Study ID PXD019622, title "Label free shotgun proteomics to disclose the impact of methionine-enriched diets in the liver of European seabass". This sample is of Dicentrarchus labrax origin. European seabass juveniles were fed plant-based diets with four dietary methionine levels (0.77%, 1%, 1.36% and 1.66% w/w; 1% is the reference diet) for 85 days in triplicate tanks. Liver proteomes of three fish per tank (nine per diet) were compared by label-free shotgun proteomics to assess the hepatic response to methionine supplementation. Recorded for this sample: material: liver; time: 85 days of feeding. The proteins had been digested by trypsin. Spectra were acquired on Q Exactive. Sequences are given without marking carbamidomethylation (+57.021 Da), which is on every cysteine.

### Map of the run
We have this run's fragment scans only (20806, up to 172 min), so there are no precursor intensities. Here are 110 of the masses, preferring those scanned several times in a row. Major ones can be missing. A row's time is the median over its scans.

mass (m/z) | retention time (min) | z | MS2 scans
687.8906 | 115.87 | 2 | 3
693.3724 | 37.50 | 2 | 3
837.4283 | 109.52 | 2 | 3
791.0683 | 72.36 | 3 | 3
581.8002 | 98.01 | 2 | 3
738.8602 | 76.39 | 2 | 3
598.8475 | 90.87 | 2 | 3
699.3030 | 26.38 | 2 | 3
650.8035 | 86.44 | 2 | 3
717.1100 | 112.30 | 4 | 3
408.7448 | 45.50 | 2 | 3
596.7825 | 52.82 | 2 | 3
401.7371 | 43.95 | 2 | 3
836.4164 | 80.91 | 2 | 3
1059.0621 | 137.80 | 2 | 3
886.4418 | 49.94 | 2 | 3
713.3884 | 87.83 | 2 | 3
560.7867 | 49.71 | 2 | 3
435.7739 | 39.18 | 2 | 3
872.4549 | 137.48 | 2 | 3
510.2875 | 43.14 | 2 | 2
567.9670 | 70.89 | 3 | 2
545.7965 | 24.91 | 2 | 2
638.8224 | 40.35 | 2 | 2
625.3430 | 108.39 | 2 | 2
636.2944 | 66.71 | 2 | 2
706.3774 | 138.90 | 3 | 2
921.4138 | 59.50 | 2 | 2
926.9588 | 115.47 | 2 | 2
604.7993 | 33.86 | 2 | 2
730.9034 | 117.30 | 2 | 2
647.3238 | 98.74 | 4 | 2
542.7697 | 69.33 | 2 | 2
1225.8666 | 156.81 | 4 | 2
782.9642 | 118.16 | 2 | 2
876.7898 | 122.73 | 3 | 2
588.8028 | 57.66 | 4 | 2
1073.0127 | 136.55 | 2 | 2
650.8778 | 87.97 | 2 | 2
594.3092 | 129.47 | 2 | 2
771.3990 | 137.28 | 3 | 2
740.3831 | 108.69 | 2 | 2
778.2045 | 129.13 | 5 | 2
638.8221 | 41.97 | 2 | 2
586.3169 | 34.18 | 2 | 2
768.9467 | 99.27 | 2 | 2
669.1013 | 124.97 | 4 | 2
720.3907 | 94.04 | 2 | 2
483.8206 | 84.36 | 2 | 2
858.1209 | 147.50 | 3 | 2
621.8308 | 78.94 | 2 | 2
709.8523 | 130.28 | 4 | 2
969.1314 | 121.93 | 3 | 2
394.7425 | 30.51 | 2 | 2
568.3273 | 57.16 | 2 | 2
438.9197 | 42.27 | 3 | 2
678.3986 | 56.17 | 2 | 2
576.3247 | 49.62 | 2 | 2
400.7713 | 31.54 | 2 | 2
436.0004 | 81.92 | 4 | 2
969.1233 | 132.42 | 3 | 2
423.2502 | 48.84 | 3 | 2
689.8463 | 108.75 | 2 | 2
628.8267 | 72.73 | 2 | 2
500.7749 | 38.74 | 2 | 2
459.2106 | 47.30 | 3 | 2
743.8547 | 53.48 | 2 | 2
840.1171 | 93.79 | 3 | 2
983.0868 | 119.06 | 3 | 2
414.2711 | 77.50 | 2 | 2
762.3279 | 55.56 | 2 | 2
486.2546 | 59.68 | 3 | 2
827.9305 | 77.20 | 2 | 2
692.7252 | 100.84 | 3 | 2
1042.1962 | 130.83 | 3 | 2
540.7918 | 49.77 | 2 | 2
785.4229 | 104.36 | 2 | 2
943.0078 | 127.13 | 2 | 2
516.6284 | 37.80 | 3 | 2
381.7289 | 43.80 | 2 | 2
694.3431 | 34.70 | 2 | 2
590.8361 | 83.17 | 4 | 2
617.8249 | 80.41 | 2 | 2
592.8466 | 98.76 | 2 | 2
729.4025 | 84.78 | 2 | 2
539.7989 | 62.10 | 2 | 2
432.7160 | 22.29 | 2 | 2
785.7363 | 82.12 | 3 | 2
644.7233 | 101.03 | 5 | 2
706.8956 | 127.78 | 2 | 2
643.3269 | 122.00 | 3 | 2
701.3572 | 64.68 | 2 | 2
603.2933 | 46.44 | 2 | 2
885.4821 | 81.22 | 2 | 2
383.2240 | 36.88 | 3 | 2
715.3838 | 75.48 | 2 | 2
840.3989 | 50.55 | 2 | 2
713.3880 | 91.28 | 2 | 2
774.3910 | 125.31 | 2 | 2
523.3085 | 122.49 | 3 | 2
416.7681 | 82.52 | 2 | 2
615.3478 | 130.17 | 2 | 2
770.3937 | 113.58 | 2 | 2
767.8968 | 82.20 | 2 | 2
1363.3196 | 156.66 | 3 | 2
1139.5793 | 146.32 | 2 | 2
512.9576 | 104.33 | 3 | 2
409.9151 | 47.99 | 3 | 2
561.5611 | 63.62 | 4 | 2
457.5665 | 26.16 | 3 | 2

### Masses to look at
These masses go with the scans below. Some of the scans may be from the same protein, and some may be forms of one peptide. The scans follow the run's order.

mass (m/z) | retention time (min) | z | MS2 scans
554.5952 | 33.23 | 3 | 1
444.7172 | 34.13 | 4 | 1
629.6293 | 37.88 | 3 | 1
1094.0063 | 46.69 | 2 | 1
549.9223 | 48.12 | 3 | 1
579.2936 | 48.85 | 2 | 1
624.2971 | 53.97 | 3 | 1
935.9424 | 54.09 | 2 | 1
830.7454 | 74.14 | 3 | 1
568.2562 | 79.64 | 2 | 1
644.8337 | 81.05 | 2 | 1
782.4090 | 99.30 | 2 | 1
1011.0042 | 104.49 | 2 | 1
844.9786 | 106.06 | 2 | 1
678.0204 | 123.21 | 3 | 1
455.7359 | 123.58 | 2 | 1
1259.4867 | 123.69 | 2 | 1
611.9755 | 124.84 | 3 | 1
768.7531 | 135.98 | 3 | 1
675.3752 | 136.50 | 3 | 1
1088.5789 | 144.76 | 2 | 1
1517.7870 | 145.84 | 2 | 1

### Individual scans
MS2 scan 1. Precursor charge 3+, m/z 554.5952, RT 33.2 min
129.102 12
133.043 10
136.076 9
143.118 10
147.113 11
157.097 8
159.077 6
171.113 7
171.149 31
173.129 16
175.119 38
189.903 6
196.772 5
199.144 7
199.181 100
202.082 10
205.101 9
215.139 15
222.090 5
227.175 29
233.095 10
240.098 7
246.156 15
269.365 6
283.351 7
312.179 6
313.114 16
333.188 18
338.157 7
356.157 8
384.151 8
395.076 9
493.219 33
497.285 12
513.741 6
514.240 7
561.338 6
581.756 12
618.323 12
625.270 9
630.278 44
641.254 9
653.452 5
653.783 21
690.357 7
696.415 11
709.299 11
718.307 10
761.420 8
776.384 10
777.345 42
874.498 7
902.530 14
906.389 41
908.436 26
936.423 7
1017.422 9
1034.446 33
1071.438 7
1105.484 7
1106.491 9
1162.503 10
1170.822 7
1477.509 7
First choice: ILEGSGAQEFHCSAR (0.99)
From: Copper homeostasis protein cutC homolog (cutc, A0A8C4ERN6)
Assignments: C(cam) immonium 133.043, int. SA 159.077, y1 175.119, a2 199.181, int. GSG 202.082, b2 227.175, y2 246.156, y3 333.188, y4 493.219, y10(2+) 581.756, y11(2+) 625.270, y5 630.278, y12(2+) 653.783, y13-H2O(2+) 709.299, y13(2+) 718.307, y6 777.345, y7 906.389, y8-NH3 1017.422, y8 1034.446, y9 1105.484, y9 M+1 1106.491, y10 1162.503

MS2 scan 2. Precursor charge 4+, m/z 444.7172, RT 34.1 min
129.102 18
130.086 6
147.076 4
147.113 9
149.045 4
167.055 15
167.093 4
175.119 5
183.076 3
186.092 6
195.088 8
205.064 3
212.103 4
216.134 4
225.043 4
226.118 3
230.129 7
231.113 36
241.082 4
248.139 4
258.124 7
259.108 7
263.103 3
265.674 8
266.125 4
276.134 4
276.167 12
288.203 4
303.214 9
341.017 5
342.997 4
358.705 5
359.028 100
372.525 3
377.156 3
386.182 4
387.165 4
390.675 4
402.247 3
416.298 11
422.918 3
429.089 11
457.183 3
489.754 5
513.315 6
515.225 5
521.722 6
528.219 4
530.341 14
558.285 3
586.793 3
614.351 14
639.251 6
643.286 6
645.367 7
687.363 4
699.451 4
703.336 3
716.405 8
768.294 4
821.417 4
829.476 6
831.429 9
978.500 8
First choice: QFQEAGHFDADNIRK (0.99)
From: Spectrin alpha chain, non-erythrocytic 1 (sptan1, A0A8C4ER16)
Assignments: y1-H2O 129.102, y1-NH3 130.086, y1 147.113, a2 248.139, b2-H2O 258.124, b2-NH3 259.108, y4(2+) 265.674, int. AGH 266.125, b2 276.134, y2 303.214, y6(2+) 358.705, y9(3+) 372.525, b3-H2O 386.182, b3-NH3 387.165, b7-H2O(2+) 390.675, y3 416.298, int. GHFD 457.183, y8(2+) 489.754, y4-NH3 513.315, b4-H2O 515.225, b9-H2O(2+) 521.722, y4 530.341, y9(2+) 558.285, y10(2+) 586.793, b6-H2O 643.286, y5 645.367, y6 716.405, y7 831.429, y8 978.500

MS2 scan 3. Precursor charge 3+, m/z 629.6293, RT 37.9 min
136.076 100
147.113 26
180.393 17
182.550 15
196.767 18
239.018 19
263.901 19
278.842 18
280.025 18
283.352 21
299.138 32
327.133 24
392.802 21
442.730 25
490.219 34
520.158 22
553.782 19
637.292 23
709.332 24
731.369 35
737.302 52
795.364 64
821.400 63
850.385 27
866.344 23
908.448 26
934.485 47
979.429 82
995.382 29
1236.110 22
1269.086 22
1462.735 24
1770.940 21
First choice: LPCHGGDLELSAM(+15.99)QQSK (0.90)
From: Cystatin-B (CYTB, E6ZIU0)
Assignments: y1 147.113, b9(2+) 490.219, y5 637.292, y7-CH4SO 731.369, b7 737.302, y7 795.364, b8 850.385, y8 908.448, b9 979.429

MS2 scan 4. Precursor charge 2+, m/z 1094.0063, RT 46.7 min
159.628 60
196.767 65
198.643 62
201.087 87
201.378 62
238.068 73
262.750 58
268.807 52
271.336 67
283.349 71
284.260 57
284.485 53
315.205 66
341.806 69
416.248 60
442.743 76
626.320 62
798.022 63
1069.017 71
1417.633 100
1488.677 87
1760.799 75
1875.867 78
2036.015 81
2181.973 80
First choice: AEVQAEAAAADNGVEETDTPAK (0.60)
From: Nucleolar protein 56 (nop56, A0A8C4IQB0), if the peptide is right
Assignments: b2 201.087, y3 315.205, y4 416.248, y14 1417.633, y15 1488.677

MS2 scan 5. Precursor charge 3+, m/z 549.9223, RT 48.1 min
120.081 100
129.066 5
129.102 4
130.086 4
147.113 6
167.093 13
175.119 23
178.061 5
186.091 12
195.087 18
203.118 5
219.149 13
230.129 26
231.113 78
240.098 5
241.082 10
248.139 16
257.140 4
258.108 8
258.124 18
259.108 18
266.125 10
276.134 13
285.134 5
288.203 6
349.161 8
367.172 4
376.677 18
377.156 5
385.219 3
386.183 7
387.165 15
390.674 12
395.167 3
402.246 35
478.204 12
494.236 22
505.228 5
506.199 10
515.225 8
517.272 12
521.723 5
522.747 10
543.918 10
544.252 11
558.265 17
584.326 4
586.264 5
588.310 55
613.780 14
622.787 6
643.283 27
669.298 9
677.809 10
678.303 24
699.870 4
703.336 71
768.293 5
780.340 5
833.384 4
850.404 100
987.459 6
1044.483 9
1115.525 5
Relative to scan 2, the neutral mass is about 128.09 Da lighter. Recurring here: that scan's b2. Shifted by that mass: that scan's y2 to 175.119 (y1 here), y3 to 288.203 (y2 here), y4 to 402.246 (y3 here), y5 to 517.272 (y4 here), y6 to 588.310 (y5 here).
First choice: QFQEAGHFDADNIR (0.99)
From: Spectrin alpha chain, non-erythrocytic 1 (sptan1, A0A8C4ER16)
Assignments: F immonium 120.081, int. AG 129.066, int. GH-CO 167.093, y1 175.119, int. GH 195.087, int. QE-H2O 240.098, a2 248.139, int. HF-CO 257.140, int. QE 258.108, b2-H2O 258.124, b2-NH3 259.108, int. AGH 266.125, b2 276.134, int. HF 285.134, y2 288.203, y3-NH3 385.219, b3-H2O 386.183, b3-NH3 387.165, b7-H2O(2+) 390.674, int. EAGH 395.167, y3 402.246, y8(2+) 494.236, b4-H2O 515.225, y4 517.272, b9-H2O(2+) 521.723, y9(2+) 522.747, parent-H2O(3+) 543.918, parent-H2O(3+) M+1 544.252, y10(2+) 558.265, b5-H2O 586.264, y5 588.310, y11-H2O(2+) 613.780, y11(2+) 622.787, b6-H2O 643.283, y12-H2O(2+) 677.809, y12-NH3(2+) 678.303, y6 703.336, b7-H2O 780.340, y7-NH3 833.384, y7 850.404, y8 987.459, y9 1044.483, y10 1115.525

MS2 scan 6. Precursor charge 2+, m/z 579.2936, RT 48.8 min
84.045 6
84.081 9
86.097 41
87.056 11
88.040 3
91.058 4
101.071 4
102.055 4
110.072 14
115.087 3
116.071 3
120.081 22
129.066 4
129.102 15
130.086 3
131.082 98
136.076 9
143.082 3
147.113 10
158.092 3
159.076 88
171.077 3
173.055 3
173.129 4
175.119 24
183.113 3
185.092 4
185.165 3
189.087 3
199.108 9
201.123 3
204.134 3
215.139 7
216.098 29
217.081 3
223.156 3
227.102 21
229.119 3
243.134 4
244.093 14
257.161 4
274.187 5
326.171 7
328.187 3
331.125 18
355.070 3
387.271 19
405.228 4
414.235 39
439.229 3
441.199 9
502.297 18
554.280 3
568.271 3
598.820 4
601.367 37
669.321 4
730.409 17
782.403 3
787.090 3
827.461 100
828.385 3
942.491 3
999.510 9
First choice: SAGDPEVDIVR (0.99)
From: Lysosome membrane protein 2 (scarb2a, A0A8C4DEG6)
Assignments: E-H2O immonium 84.045, L/I immonium 86.097, D immonium 88.040, int. AG-CO 101.071, E immonium 102.055, int. AG 129.066, a2 131.082, y1-NH3 158.092, b2 159.076, int. GD 173.055, y1 175.119, int. PE-CO 199.108, int. EV-CO 201.123, b3 216.098, int. PE 227.102, int. EV 229.119, int. AGD 244.093, y2-NH3 257.161, y2 274.187, int. PEV 326.171, int. VDI 328.187, b4 331.125, y3 387.271, y7-H2O(2+) 405.228, y7(2+) 414.235, int. DPEV 441.199, y4 502.297, int. PEVDI 554.280, y5 601.367, y6 730.409, y7 827.461, y8 942.491, y9 999.510

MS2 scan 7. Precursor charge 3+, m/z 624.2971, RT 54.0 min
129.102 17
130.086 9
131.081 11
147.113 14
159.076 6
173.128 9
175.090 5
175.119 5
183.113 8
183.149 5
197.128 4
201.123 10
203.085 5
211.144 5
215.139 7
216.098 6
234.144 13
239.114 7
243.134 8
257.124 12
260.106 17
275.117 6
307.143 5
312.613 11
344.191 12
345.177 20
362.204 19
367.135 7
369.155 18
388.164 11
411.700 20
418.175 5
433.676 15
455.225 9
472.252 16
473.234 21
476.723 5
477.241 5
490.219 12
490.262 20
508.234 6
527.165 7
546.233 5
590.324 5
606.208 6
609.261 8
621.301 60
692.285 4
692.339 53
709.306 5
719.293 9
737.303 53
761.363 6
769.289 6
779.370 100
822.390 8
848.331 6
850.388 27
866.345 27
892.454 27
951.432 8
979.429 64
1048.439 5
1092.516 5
Compared with scan 3, the neutral mass is about 16.00 Da lighter. The peaks in common include scan 3's b7, b8, b9, b9(2+) and y1. Moved by the same mass: scan 3's y5 to 621.301, y7 to 779.370, y8 to 892.454.
First choice: LPCHGGDLELSAMQQSK (0.99)
From: Cystatin-B (CYTB, E6ZIU0)
Assignments: y1-H2O 129.102, y1-NH3 130.086, int. SA-CO 131.081, y1 147.113, int. SA 159.076, int. LS-CO 173.128, int. AM-CO 175.090, int. LS-H2O 183.113, a2 183.149, int. LS 201.123, int. AM 203.085, b2 211.144, int. LE-CO 215.139, int. QS 216.098, y2 234.144, int. LE 243.134, int. QQ 257.124, int. MQ 260.106, y3-H2O 344.191, y3-NH3 345.177, y3 362.204, int. HGGD 367.135, b7(2+) 369.155, int. MQQ 388.164, int. SAMQ 418.175, y4-H2O 472.252, y4-NH3 473.234, b9(2+) 490.219, y4 490.262, b4 508.234, y5 621.301, y6 692.339, a7 709.306, b7-H2O 719.293, b7 737.303, y7-H2O 761.363, y7 779.370, a8 822.390, b8 850.388, y8 892.454, a9 951.432, b9 979.429, b10 1092.516

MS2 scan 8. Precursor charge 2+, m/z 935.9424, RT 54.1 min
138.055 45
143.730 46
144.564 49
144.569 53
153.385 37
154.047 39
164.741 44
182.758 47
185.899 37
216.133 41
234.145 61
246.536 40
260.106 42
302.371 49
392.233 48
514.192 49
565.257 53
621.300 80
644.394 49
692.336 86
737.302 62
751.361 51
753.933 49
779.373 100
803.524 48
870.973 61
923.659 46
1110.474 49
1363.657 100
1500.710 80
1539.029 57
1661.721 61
Same neutral mass as scan 7, in a different charge state and at about the same time. The peaks in common include scan 7's b7, y2, y5, y6 and y7.
First choice: LPCHGGDLELSAMQQSK (0.99)
From: Cystatin-B (CYTB, E6ZIU0)
Assignments: y2-H2O 216.133, y2 234.145, b5 565.257, y5 621.300, y6 692.336, b7 737.302, y7 779.373, y13 1363.657, y14 1500.710

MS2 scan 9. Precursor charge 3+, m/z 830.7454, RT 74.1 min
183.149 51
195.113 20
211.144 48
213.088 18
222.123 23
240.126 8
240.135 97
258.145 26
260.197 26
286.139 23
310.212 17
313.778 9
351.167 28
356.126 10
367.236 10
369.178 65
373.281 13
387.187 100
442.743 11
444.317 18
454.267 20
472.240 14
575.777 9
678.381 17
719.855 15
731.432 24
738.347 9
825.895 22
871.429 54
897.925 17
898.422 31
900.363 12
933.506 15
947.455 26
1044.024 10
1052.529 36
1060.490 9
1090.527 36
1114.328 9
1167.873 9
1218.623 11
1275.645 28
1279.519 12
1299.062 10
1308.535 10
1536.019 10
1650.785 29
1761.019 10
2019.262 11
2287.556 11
First choice: EKEPIVGSPDYGKDEDSAEALLK (0.99)
From: Spectrin alpha chain, non-erythrocytic 1 (sptan1, A0A8C4ER16)
Assignments: int. PI-CO 183.149, int. PI 211.144, int. PD 213.088, b2-H2O 240.135, b2 258.145, y2 260.197, int. PIV 310.212, int. PIVG 367.236, b3-H2O 369.178, y3 373.281, b3 387.187, y4 444.317, int. PIVGS 454.267, b6-H2O 678.381, y13(2+) 719.855, y7 731.432, y15(2+) 825.895, y17(2+) 897.925, y17(2+) M+1 898.422, y18(2+) 947.455, b10 1052.529, y10 1090.527, y11 1218.623, y12 1275.645, y15 1650.785

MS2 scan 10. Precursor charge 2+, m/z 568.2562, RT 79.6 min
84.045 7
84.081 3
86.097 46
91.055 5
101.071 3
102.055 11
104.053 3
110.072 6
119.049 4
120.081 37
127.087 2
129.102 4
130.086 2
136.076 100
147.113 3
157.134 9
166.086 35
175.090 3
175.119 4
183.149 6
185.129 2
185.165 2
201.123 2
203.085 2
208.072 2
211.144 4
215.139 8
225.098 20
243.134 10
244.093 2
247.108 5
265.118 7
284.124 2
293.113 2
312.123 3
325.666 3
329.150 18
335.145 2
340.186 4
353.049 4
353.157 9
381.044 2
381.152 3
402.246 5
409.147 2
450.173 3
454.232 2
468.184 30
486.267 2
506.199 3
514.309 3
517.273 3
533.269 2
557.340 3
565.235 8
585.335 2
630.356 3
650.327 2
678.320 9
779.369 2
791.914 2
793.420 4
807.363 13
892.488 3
First choice: SHQDPIEYF (0.99)
From: Cystatin-B (CYTB, E6ZIU0)
Assignments: E-H2O immonium 84.045, L/I immonium 86.097, Q immonium 101.071, E immonium 102.055, H immonium 110.072, F immonium 120.081, Y immonium 136.076, y1 166.086, int. PI-CO 183.149, int. PI 211.144, int. IE-CO 215.139, b2 225.098, int. IE 243.134, int. QD 244.093, int. EY-CO 265.118, int. EY 293.113, y2 329.150, b3-H2O 335.145, int. PIE 340.186, b3 353.157, int. HQD 381.152, b4-H2O 450.173, int. QDPI 454.232, b4 468.184, b5 565.235, a6 650.327, b6 678.320, a7 779.369, b7 807.363

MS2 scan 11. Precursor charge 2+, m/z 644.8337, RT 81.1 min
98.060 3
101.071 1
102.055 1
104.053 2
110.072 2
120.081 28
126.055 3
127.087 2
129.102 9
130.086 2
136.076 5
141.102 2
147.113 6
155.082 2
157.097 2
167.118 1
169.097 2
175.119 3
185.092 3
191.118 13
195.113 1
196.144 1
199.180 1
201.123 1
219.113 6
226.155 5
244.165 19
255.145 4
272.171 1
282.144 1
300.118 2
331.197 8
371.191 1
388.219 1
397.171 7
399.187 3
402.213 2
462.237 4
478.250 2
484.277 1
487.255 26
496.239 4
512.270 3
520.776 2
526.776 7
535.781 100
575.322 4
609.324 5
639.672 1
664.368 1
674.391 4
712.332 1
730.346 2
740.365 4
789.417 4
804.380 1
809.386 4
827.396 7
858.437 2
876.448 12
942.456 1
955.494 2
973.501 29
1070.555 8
First choice: FAPPSDVLMSPK (0.99)
From: Lysosome membrane protein 2 (scarb2a, A0A8C4DEG6)
Assignments: M immonium 104.053, F immonium 120.081, y1-H2O 129.102, y1-NH3 130.086, int. AP-CO 141.102, y1 147.113, int. PS-CO 157.097, int. PP-CO 167.118, int. AP 169.097, int. PS 185.092, a2 191.118, int. PP 195.113, b2 219.113, y2-H2O 226.155, y2 244.165, int. PPS 282.144, int. PSD 300.118, y3 331.197, int. PPSD 397.171, int. PSDV 399.187, y4 462.237, y9-H2O(2+) 478.250, y9(2+) 487.255, int. PPSDV 496.239, int. PSDVL 512.270, y10-H2O(2+) 526.776, y10(2+) 535.781, y5 575.322, int. PPSDVL 609.324, y6 674.391, y7 789.417, y8-H2O 858.437, y8 876.448, y9-H2O 955.494, y9 973.501, y10 1070.555

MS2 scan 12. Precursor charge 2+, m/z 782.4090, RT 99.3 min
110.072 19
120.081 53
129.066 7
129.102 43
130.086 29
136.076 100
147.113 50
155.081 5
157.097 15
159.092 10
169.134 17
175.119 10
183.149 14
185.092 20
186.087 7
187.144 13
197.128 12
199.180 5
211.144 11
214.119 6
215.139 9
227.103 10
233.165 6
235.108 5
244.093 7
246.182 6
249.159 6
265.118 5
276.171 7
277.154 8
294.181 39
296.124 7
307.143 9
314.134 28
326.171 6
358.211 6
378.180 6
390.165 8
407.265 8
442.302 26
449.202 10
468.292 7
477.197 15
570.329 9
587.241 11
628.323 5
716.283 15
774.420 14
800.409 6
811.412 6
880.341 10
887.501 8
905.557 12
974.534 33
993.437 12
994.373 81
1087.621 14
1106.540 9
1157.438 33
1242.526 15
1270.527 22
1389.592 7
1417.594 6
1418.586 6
First choice: SPEYISLSNMPVVK (0.99)
From: Aminopeptidase (erap2, A0A8C4I539)
Assignments: y1-H2O 129.102, y1-NH3 130.086, Y immonium 136.076, y1 147.113, a2 157.097, b2 185.092, y2 246.182, b3-H2O 296.124, b3 314.134, int. PEY 390.165, y4 442.302, a4 449.202, b4 477.197, y7 774.420, y8 887.501, y9 974.534, y10 1087.621

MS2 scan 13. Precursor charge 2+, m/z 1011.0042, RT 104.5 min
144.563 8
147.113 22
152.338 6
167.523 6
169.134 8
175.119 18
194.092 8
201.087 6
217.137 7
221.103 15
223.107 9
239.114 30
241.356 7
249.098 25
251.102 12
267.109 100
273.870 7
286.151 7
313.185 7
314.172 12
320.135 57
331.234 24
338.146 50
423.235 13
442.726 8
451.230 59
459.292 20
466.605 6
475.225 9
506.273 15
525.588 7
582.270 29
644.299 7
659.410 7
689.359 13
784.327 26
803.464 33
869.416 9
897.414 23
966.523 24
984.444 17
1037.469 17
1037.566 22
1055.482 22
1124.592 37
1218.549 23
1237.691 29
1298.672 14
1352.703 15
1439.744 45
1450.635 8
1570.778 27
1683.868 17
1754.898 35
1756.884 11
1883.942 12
First choice: HEALMSDLSAYGSSIQALK (0.99)
From: Spectrin alpha chain, non-erythrocytic 1 (sptan1, A0A8C4ER16)
Assignments: y1 147.113, int. EA 201.087, a2 239.114, b2-H2O 249.098, b2 267.109, int. IQA 313.185, int. EAL 314.172, b3-H2O 320.135, y3 331.234, b3 338.146, a4 423.235, b4 451.230, y4 459.292, b5 582.270, y6 659.410, b7 784.327, y8 803.464, a8 869.416, b8 897.414, y9 966.523, b9 984.444, b10-H2O 1037.469, y10 1037.566, b10 1055.482, y11 1124.592, b11 1218.549, y13 1352.703, y14 1439.744, y15 1570.778, y16 1683.868, y17 1754.898, y18 1883.942

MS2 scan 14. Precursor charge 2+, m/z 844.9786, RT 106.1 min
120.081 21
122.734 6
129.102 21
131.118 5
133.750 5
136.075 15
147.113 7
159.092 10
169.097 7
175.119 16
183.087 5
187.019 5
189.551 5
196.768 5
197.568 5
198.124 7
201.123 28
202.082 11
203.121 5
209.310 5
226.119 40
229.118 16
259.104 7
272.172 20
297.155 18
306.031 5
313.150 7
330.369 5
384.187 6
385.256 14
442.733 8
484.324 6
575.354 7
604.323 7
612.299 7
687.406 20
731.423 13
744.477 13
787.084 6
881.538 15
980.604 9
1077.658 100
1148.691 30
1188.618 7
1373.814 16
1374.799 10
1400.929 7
First choice: no peptide assigned

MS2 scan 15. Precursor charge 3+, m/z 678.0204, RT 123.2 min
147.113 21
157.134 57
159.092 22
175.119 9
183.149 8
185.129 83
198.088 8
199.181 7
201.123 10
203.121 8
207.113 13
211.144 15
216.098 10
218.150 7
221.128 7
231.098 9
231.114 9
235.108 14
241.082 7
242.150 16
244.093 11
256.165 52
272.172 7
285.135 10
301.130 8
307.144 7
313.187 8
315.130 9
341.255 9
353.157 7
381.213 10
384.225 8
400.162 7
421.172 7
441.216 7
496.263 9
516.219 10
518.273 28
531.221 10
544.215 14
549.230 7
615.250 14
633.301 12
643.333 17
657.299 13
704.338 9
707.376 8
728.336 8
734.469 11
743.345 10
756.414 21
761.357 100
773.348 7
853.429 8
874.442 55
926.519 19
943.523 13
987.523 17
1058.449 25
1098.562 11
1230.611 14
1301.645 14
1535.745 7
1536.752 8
First choice: IAALQSFADQLIGADHYAK (0.99)
From: Spectrin alpha chain, non-erythrocytic 1 (sptan1, A0A8C4ER16)
Assignments: y1 147.113, a2 157.134, b2 185.129, int. QS-H2O 198.088, y2-NH3 201.123, int. SF-CO 207.113, int. QS 216.098, y2 218.150, int. SF 235.108, int. LQ 242.150, int. DQ 244.093, b3 256.165, int. HY 301.130, int. ALQ 313.187, int. ADQ 315.130, y3 381.213, int. AALQ 384.225, int. SFAD 421.172, y4 518.273, y5 633.301, y6 704.338, y7-H2O 743.345, y7 761.357, y8 874.442, y9 987.523, y10-NH3 1098.562, y11 1230.611, y12 1301.645, y14 1535.745, y14 M+1 1536.752

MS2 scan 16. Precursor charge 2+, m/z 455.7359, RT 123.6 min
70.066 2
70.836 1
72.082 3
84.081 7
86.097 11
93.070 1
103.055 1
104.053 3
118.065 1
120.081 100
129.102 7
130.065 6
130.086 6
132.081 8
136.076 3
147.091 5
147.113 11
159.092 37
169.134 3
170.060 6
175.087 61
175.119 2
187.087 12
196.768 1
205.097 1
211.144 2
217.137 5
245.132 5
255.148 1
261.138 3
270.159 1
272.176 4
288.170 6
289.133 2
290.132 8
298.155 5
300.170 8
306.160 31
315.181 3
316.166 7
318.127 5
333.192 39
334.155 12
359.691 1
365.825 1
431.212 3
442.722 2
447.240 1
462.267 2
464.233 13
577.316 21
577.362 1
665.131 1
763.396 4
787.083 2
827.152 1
First choice: KGFMWNK (0.45)
From: Uncharacterized protein (A0A8C4EPV0), if the peptide is right
Assignments: K-NH3 immonium 84.081, M immonium 104.053, F immonium 120.081, y1-H2O 129.102, y1-NH3 130.086, y1 147.113, W immonium 159.092, int. GF 205.097, int. MW-CO 290.132, b3-H2O 315.181, b3-NH3 316.166, int. MW 318.127, b3 333.192, y3 447.240, b4 464.233

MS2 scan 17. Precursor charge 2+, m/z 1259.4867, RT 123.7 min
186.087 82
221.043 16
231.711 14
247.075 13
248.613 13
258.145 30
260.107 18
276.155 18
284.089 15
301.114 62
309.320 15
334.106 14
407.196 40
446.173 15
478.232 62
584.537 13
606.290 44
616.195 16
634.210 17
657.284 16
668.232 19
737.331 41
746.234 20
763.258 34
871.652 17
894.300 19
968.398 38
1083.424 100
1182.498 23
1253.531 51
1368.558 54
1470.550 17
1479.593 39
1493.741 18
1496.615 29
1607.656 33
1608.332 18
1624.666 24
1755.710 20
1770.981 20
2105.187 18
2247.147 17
First choice: NADMSDEMQQDAVDCAMQAMEK (0.99)
From: Dynein light chain (dynll2b, A0A8C4F522)
Assignments: b2 186.087, int. DM 247.075, y2-H2O 258.145, int. MQ 260.107, y2 276.155, b3-NH3 284.089, b3 301.114, int. DMS 334.106, y3 407.196, y4 478.232, y5 606.290, b6 634.210, y6 737.331, b7-NH3 746.234, b7 763.258, b8 894.300, y8 968.398, y9 1083.424, y10 1182.498, y11 1253.531, y12 1368.558, y13-NH3 1479.593, y13 1496.615, y14-NH3 1607.656, y14 1624.666, y15 1755.710

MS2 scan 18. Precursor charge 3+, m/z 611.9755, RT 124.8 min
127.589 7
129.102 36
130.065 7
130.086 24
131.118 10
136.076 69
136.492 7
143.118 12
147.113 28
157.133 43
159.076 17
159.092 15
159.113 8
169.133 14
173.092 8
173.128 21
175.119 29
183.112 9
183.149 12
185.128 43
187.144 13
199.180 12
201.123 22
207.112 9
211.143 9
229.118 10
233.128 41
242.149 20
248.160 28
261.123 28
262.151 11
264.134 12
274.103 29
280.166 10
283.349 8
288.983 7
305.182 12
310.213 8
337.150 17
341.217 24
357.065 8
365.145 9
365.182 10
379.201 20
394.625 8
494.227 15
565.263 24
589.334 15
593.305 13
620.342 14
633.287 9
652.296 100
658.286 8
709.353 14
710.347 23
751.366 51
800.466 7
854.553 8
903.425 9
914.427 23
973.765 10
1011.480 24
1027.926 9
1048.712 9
First choice: ALIQYFSPYVSADMTK (0.99)
From: COP9 signalosome complex subunit 1 (gps1, A0A8C4EWA7)
Assignments: y1-H2O 129.102, y1-NH3 130.086, Y immonium 136.076, y1 147.113, a2 157.133, int. SA 159.076, b2 185.128, int. PY-CO 233.128, int. IQ 242.149, y2 248.160, int. PY 261.123, int. SAD 274.103, y3 379.201, y4 494.227, y5 565.263, b5 589.334, int. PYVSAD 633.287, y6 652.296, y7 751.366, y8 914.427, y9 1011.480

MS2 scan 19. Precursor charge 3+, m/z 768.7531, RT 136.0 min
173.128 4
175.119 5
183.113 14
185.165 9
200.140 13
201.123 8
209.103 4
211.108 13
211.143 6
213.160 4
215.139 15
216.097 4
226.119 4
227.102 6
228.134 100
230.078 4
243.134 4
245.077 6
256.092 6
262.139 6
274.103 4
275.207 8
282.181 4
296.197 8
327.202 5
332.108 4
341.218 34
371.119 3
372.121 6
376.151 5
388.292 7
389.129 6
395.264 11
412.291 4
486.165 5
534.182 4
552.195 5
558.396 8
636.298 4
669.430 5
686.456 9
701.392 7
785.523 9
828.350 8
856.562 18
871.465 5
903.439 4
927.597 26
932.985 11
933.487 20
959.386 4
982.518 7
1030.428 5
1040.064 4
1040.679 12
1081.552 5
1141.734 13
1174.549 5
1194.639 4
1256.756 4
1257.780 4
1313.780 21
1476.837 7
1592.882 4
First choice: LNLVGSEDYGDTLAAVQGLLKK (0.99)
From: Spectrin alpha chain, non-erythrocytic 1 (sptan1, A0A8C4ER16)
Assignments: int. LV-CO 185.165, a2 200.140, b2-NH3 211.108, int. LV 213.160, int. TL 215.139, b2 228.134, int. ED 245.077, int. GSE-H2O 256.092, int. GSE 274.103, y2 275.207, int. NLV 327.202, int. SED 332.108, b3 341.218, y3 388.292, int. GSED 389.129, int. GLLK 412.291, y5 558.396, y6-NH3 669.430, y6 686.456, y7 785.523, y8 856.562, y9 927.597, y18(2+) 932.985, y18(2+) M+1 933.487, y19(2+) 982.518, y10 1040.679, y11 1141.734, y12 1256.756, y13 1313.780, y14 1476.837

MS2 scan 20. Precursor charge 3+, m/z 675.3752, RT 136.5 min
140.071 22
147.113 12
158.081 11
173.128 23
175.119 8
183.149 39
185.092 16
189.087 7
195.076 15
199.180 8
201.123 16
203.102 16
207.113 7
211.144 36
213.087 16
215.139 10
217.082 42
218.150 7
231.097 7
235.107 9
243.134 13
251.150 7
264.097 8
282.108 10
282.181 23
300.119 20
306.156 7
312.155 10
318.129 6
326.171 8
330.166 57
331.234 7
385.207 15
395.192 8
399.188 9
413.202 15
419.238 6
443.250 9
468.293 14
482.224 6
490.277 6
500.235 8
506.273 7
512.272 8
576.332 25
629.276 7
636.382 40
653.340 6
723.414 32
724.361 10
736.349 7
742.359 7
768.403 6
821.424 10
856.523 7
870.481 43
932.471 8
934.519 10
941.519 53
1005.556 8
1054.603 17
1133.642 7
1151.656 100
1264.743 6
First choice: ETSLSELLPLAFSPAHLAK (0.99)
From: Cytidine deaminase (zgc:103586, A0A8P4G6U8)
Assignments: y1 147.113, int. LP-CO 183.149, int. SP 185.092, int. TS 189.087, y2-NH3 201.123, a2 203.102, int. FS-CO 207.113, int. LP 211.144, b2-H2O 213.087, int. EL-CO 215.139, int. SE 217.082, y2 218.150, b2 231.097, int. FS 235.107, int. EL 243.134, int. HL 251.150, int. PLA 282.181, b3-H2O 300.119, int. PAH 306.156, int. LSE-H2O 312.155, b3 318.129, int. LSE 330.166, y3 331.234, b4-H2O 413.202, int. PAHL 419.238, int. LSEL 443.250, y4 468.293, int. PAHLA 490.277, b5-H2O 500.235, y11(2+) 576.332, b6-H2O 629.276, y6 636.382, y7 723.414, b7-H2O 742.359, y8 870.481, y9 941.519, y10 1054.603, y11-H2O 1133.642, y11 1151.656, y12 1264.743

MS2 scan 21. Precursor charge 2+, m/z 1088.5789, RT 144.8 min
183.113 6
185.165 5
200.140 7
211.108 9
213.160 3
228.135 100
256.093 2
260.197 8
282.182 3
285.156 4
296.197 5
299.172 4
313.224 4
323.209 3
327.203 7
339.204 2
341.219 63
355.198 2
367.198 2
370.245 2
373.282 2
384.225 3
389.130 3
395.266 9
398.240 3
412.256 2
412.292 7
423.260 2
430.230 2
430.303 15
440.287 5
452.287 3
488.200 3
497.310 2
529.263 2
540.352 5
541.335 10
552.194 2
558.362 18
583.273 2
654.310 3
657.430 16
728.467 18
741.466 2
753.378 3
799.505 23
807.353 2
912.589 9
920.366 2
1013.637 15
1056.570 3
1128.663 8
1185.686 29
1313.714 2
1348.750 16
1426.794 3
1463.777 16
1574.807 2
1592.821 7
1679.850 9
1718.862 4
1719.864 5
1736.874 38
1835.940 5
Against scan 19, the neutral mass is about 128.09 Da lighter. The peaks in common include scan 19's b2 and b3. Moved by the same mass: that scan's y3 to 260.197 (y2 here), y5 to 430.303 (y4 here), y6 to 558.362 (y5 here), y7 to 657.430 (y6 here), y8 to 728.467 (y7 here).
First choice: LNLVGSEDYGDTLAAVQGLLK (0.99)
From: Spectrin alpha chain, non-erythrocytic 1 (sptan1, A0A8C4ER16)
Assignments: int. LV-CO 185.165, a2 200.140, b2-NH3 211.108, int. LV 213.160, b2 228.135, y2 260.197, int. VQG 285.156, int. AVQ 299.172, a3 313.224, b3-H2O 323.209, int. NLV 327.203, b3 341.219, y3 373.282, int. NLVG 384.225, int. GSED 389.130, int. VQGL 398.240, int. QGLL 412.256, y4-H2O 412.292, b4-NH3 423.260, y4 430.303, b4 440.287, b5 497.310, y5-NH3 541.335, y5 558.362, y6 657.430, y7 728.467, y8 799.505, y9 912.589, y10 1013.637, y11 1128.663, y12 1185.686, y13 1348.750, y14 1463.777, y15-H2O 1574.807, y15 1592.821, y16 1679.850, y17-H2O 1718.862, y17-H2O M+1 1719.864, y17 1736.874, y18 1835.940

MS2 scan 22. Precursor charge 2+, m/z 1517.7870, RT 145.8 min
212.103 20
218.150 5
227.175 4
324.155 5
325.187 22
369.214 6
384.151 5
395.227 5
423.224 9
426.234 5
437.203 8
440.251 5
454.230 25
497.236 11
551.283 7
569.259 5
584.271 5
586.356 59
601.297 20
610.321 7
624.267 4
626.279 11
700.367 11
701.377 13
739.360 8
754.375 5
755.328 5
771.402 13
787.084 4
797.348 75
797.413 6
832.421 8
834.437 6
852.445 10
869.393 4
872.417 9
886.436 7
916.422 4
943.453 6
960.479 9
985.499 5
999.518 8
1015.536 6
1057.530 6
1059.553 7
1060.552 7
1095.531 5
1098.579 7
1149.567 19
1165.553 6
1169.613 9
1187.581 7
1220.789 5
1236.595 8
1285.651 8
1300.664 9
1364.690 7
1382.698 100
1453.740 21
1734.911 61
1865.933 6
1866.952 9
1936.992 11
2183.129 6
First choice: LIGDPNLEFVAMPALAPPEVQMDPSLAAK (0.99)
From: GTP-binding nuclear protein Ran (ran, A0A8C4GWR3)
Assignments: int. PN 212.103, y2 218.150, b2 227.175, int. PPE 324.155, int. PNL 325.187, int. PSLA 369.214, int. GDPN 384.151, int. PPEV 423.224, int. PSLAA 440.251, int. PNLE 454.230, int. PPEVQ 551.283, y6 586.356, int. PNLEF 601.297, b6 610.321, int. PNLEFV 700.367, y7 701.377, y8 832.421, b8-H2O 834.437, b8 852.445, y9-NH3 943.453, y9 960.479, b9 999.518, y10 1059.553, y10 M+1 1060.552, b10 1098.579, b11 1169.613, y12 1285.651, b12 1300.664, y13-H2O 1364.690, y13 1382.698, y14 1453.740, y17 1734.911, y18 1865.933, y18 M+1 1866.952, y19 1936.992, y21 2183.129

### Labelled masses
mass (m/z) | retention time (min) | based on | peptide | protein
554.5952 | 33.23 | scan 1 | ILEGSGAQEFHCSAR | cutc
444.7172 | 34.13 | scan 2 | QFQEAGHFDADNIRK | sptan1
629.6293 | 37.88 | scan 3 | LPCHGGDLELSAM(+15.99)QQSK | CYTB
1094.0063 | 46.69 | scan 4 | AEVQAEAAAADNGVEETDTPAK (uncertain) | nop56, if the peptide is right
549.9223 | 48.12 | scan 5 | QFQEAGHFDADNIR | sptan1
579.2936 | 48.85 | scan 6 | SAGDPEVDIVR | scarb2a
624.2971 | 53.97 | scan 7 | LPCHGGDLELSAMQQSK | CYTB
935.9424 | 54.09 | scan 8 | LPCHGGDLELSAMQQSK | CYTB
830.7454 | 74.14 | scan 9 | EKEPIVGSPDYGKDEDSAEALLK | sptan1
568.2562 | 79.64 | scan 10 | SHQDPIEYF | CYTB
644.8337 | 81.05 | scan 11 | FAPPSDVLMSPK | scarb2a
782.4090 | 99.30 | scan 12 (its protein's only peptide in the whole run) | SPEYISLSNMPVVK | erap2 (rests on one peptide)
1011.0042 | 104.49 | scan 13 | HEALMSDLSAYGSSIQALK | sptan1
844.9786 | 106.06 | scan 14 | no label | -
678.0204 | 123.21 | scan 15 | IAALQSFADQLIGADHYAK | sptan1
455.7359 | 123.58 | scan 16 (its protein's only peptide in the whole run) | KGFMWNK (only a guess) | Uncharacterized protein (A0A8C4EPV0), if the peptide is right (rests on one peptide)
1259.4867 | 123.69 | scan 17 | NADMSDEMQQDAVDCAMQAMEK | dynll2b
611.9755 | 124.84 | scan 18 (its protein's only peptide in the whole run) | ALIQYFSPYVSADMTK | gps1 (rests on one peptide)
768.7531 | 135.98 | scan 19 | LNLVGSEDYGDTLAAVQGLLKK | sptan1
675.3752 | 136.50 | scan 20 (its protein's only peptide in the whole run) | ETSLSELLPLAFSPAHLAK | Cytidine deaminase (A0A8P4G6U8) (rests on one peptide)
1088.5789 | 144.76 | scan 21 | LNLVGSEDYGDTLAAVQGLLK | sptan1
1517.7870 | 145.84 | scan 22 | LIGDPNLEFVAMPALAPPEVQMDPSLAAK | ran

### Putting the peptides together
- Scans 2, 5, 9, 13, 15, 19 and 21: 7 peptides of Spectrin alpha chain, non-erythrocytic 1 (sptan1, A0A8C4ER16). These scans cover residues 743-757, 908-930, 932-950, 1503-1521 and 1897-1918 of its 2479 residues.
- Scans 3, 7, 8 and 10: 2 peptides of Cystatin-B (CYTB, E6ZIU0). These scans cover residues 75-100 of its 100 residues.
- Scans 6 and 11: 2 peptides of Lysosome membrane protein 2 (scarb2a, A0A8C4DEG6). These scans cover residues 126-136 and 299-310 of its 530 residues.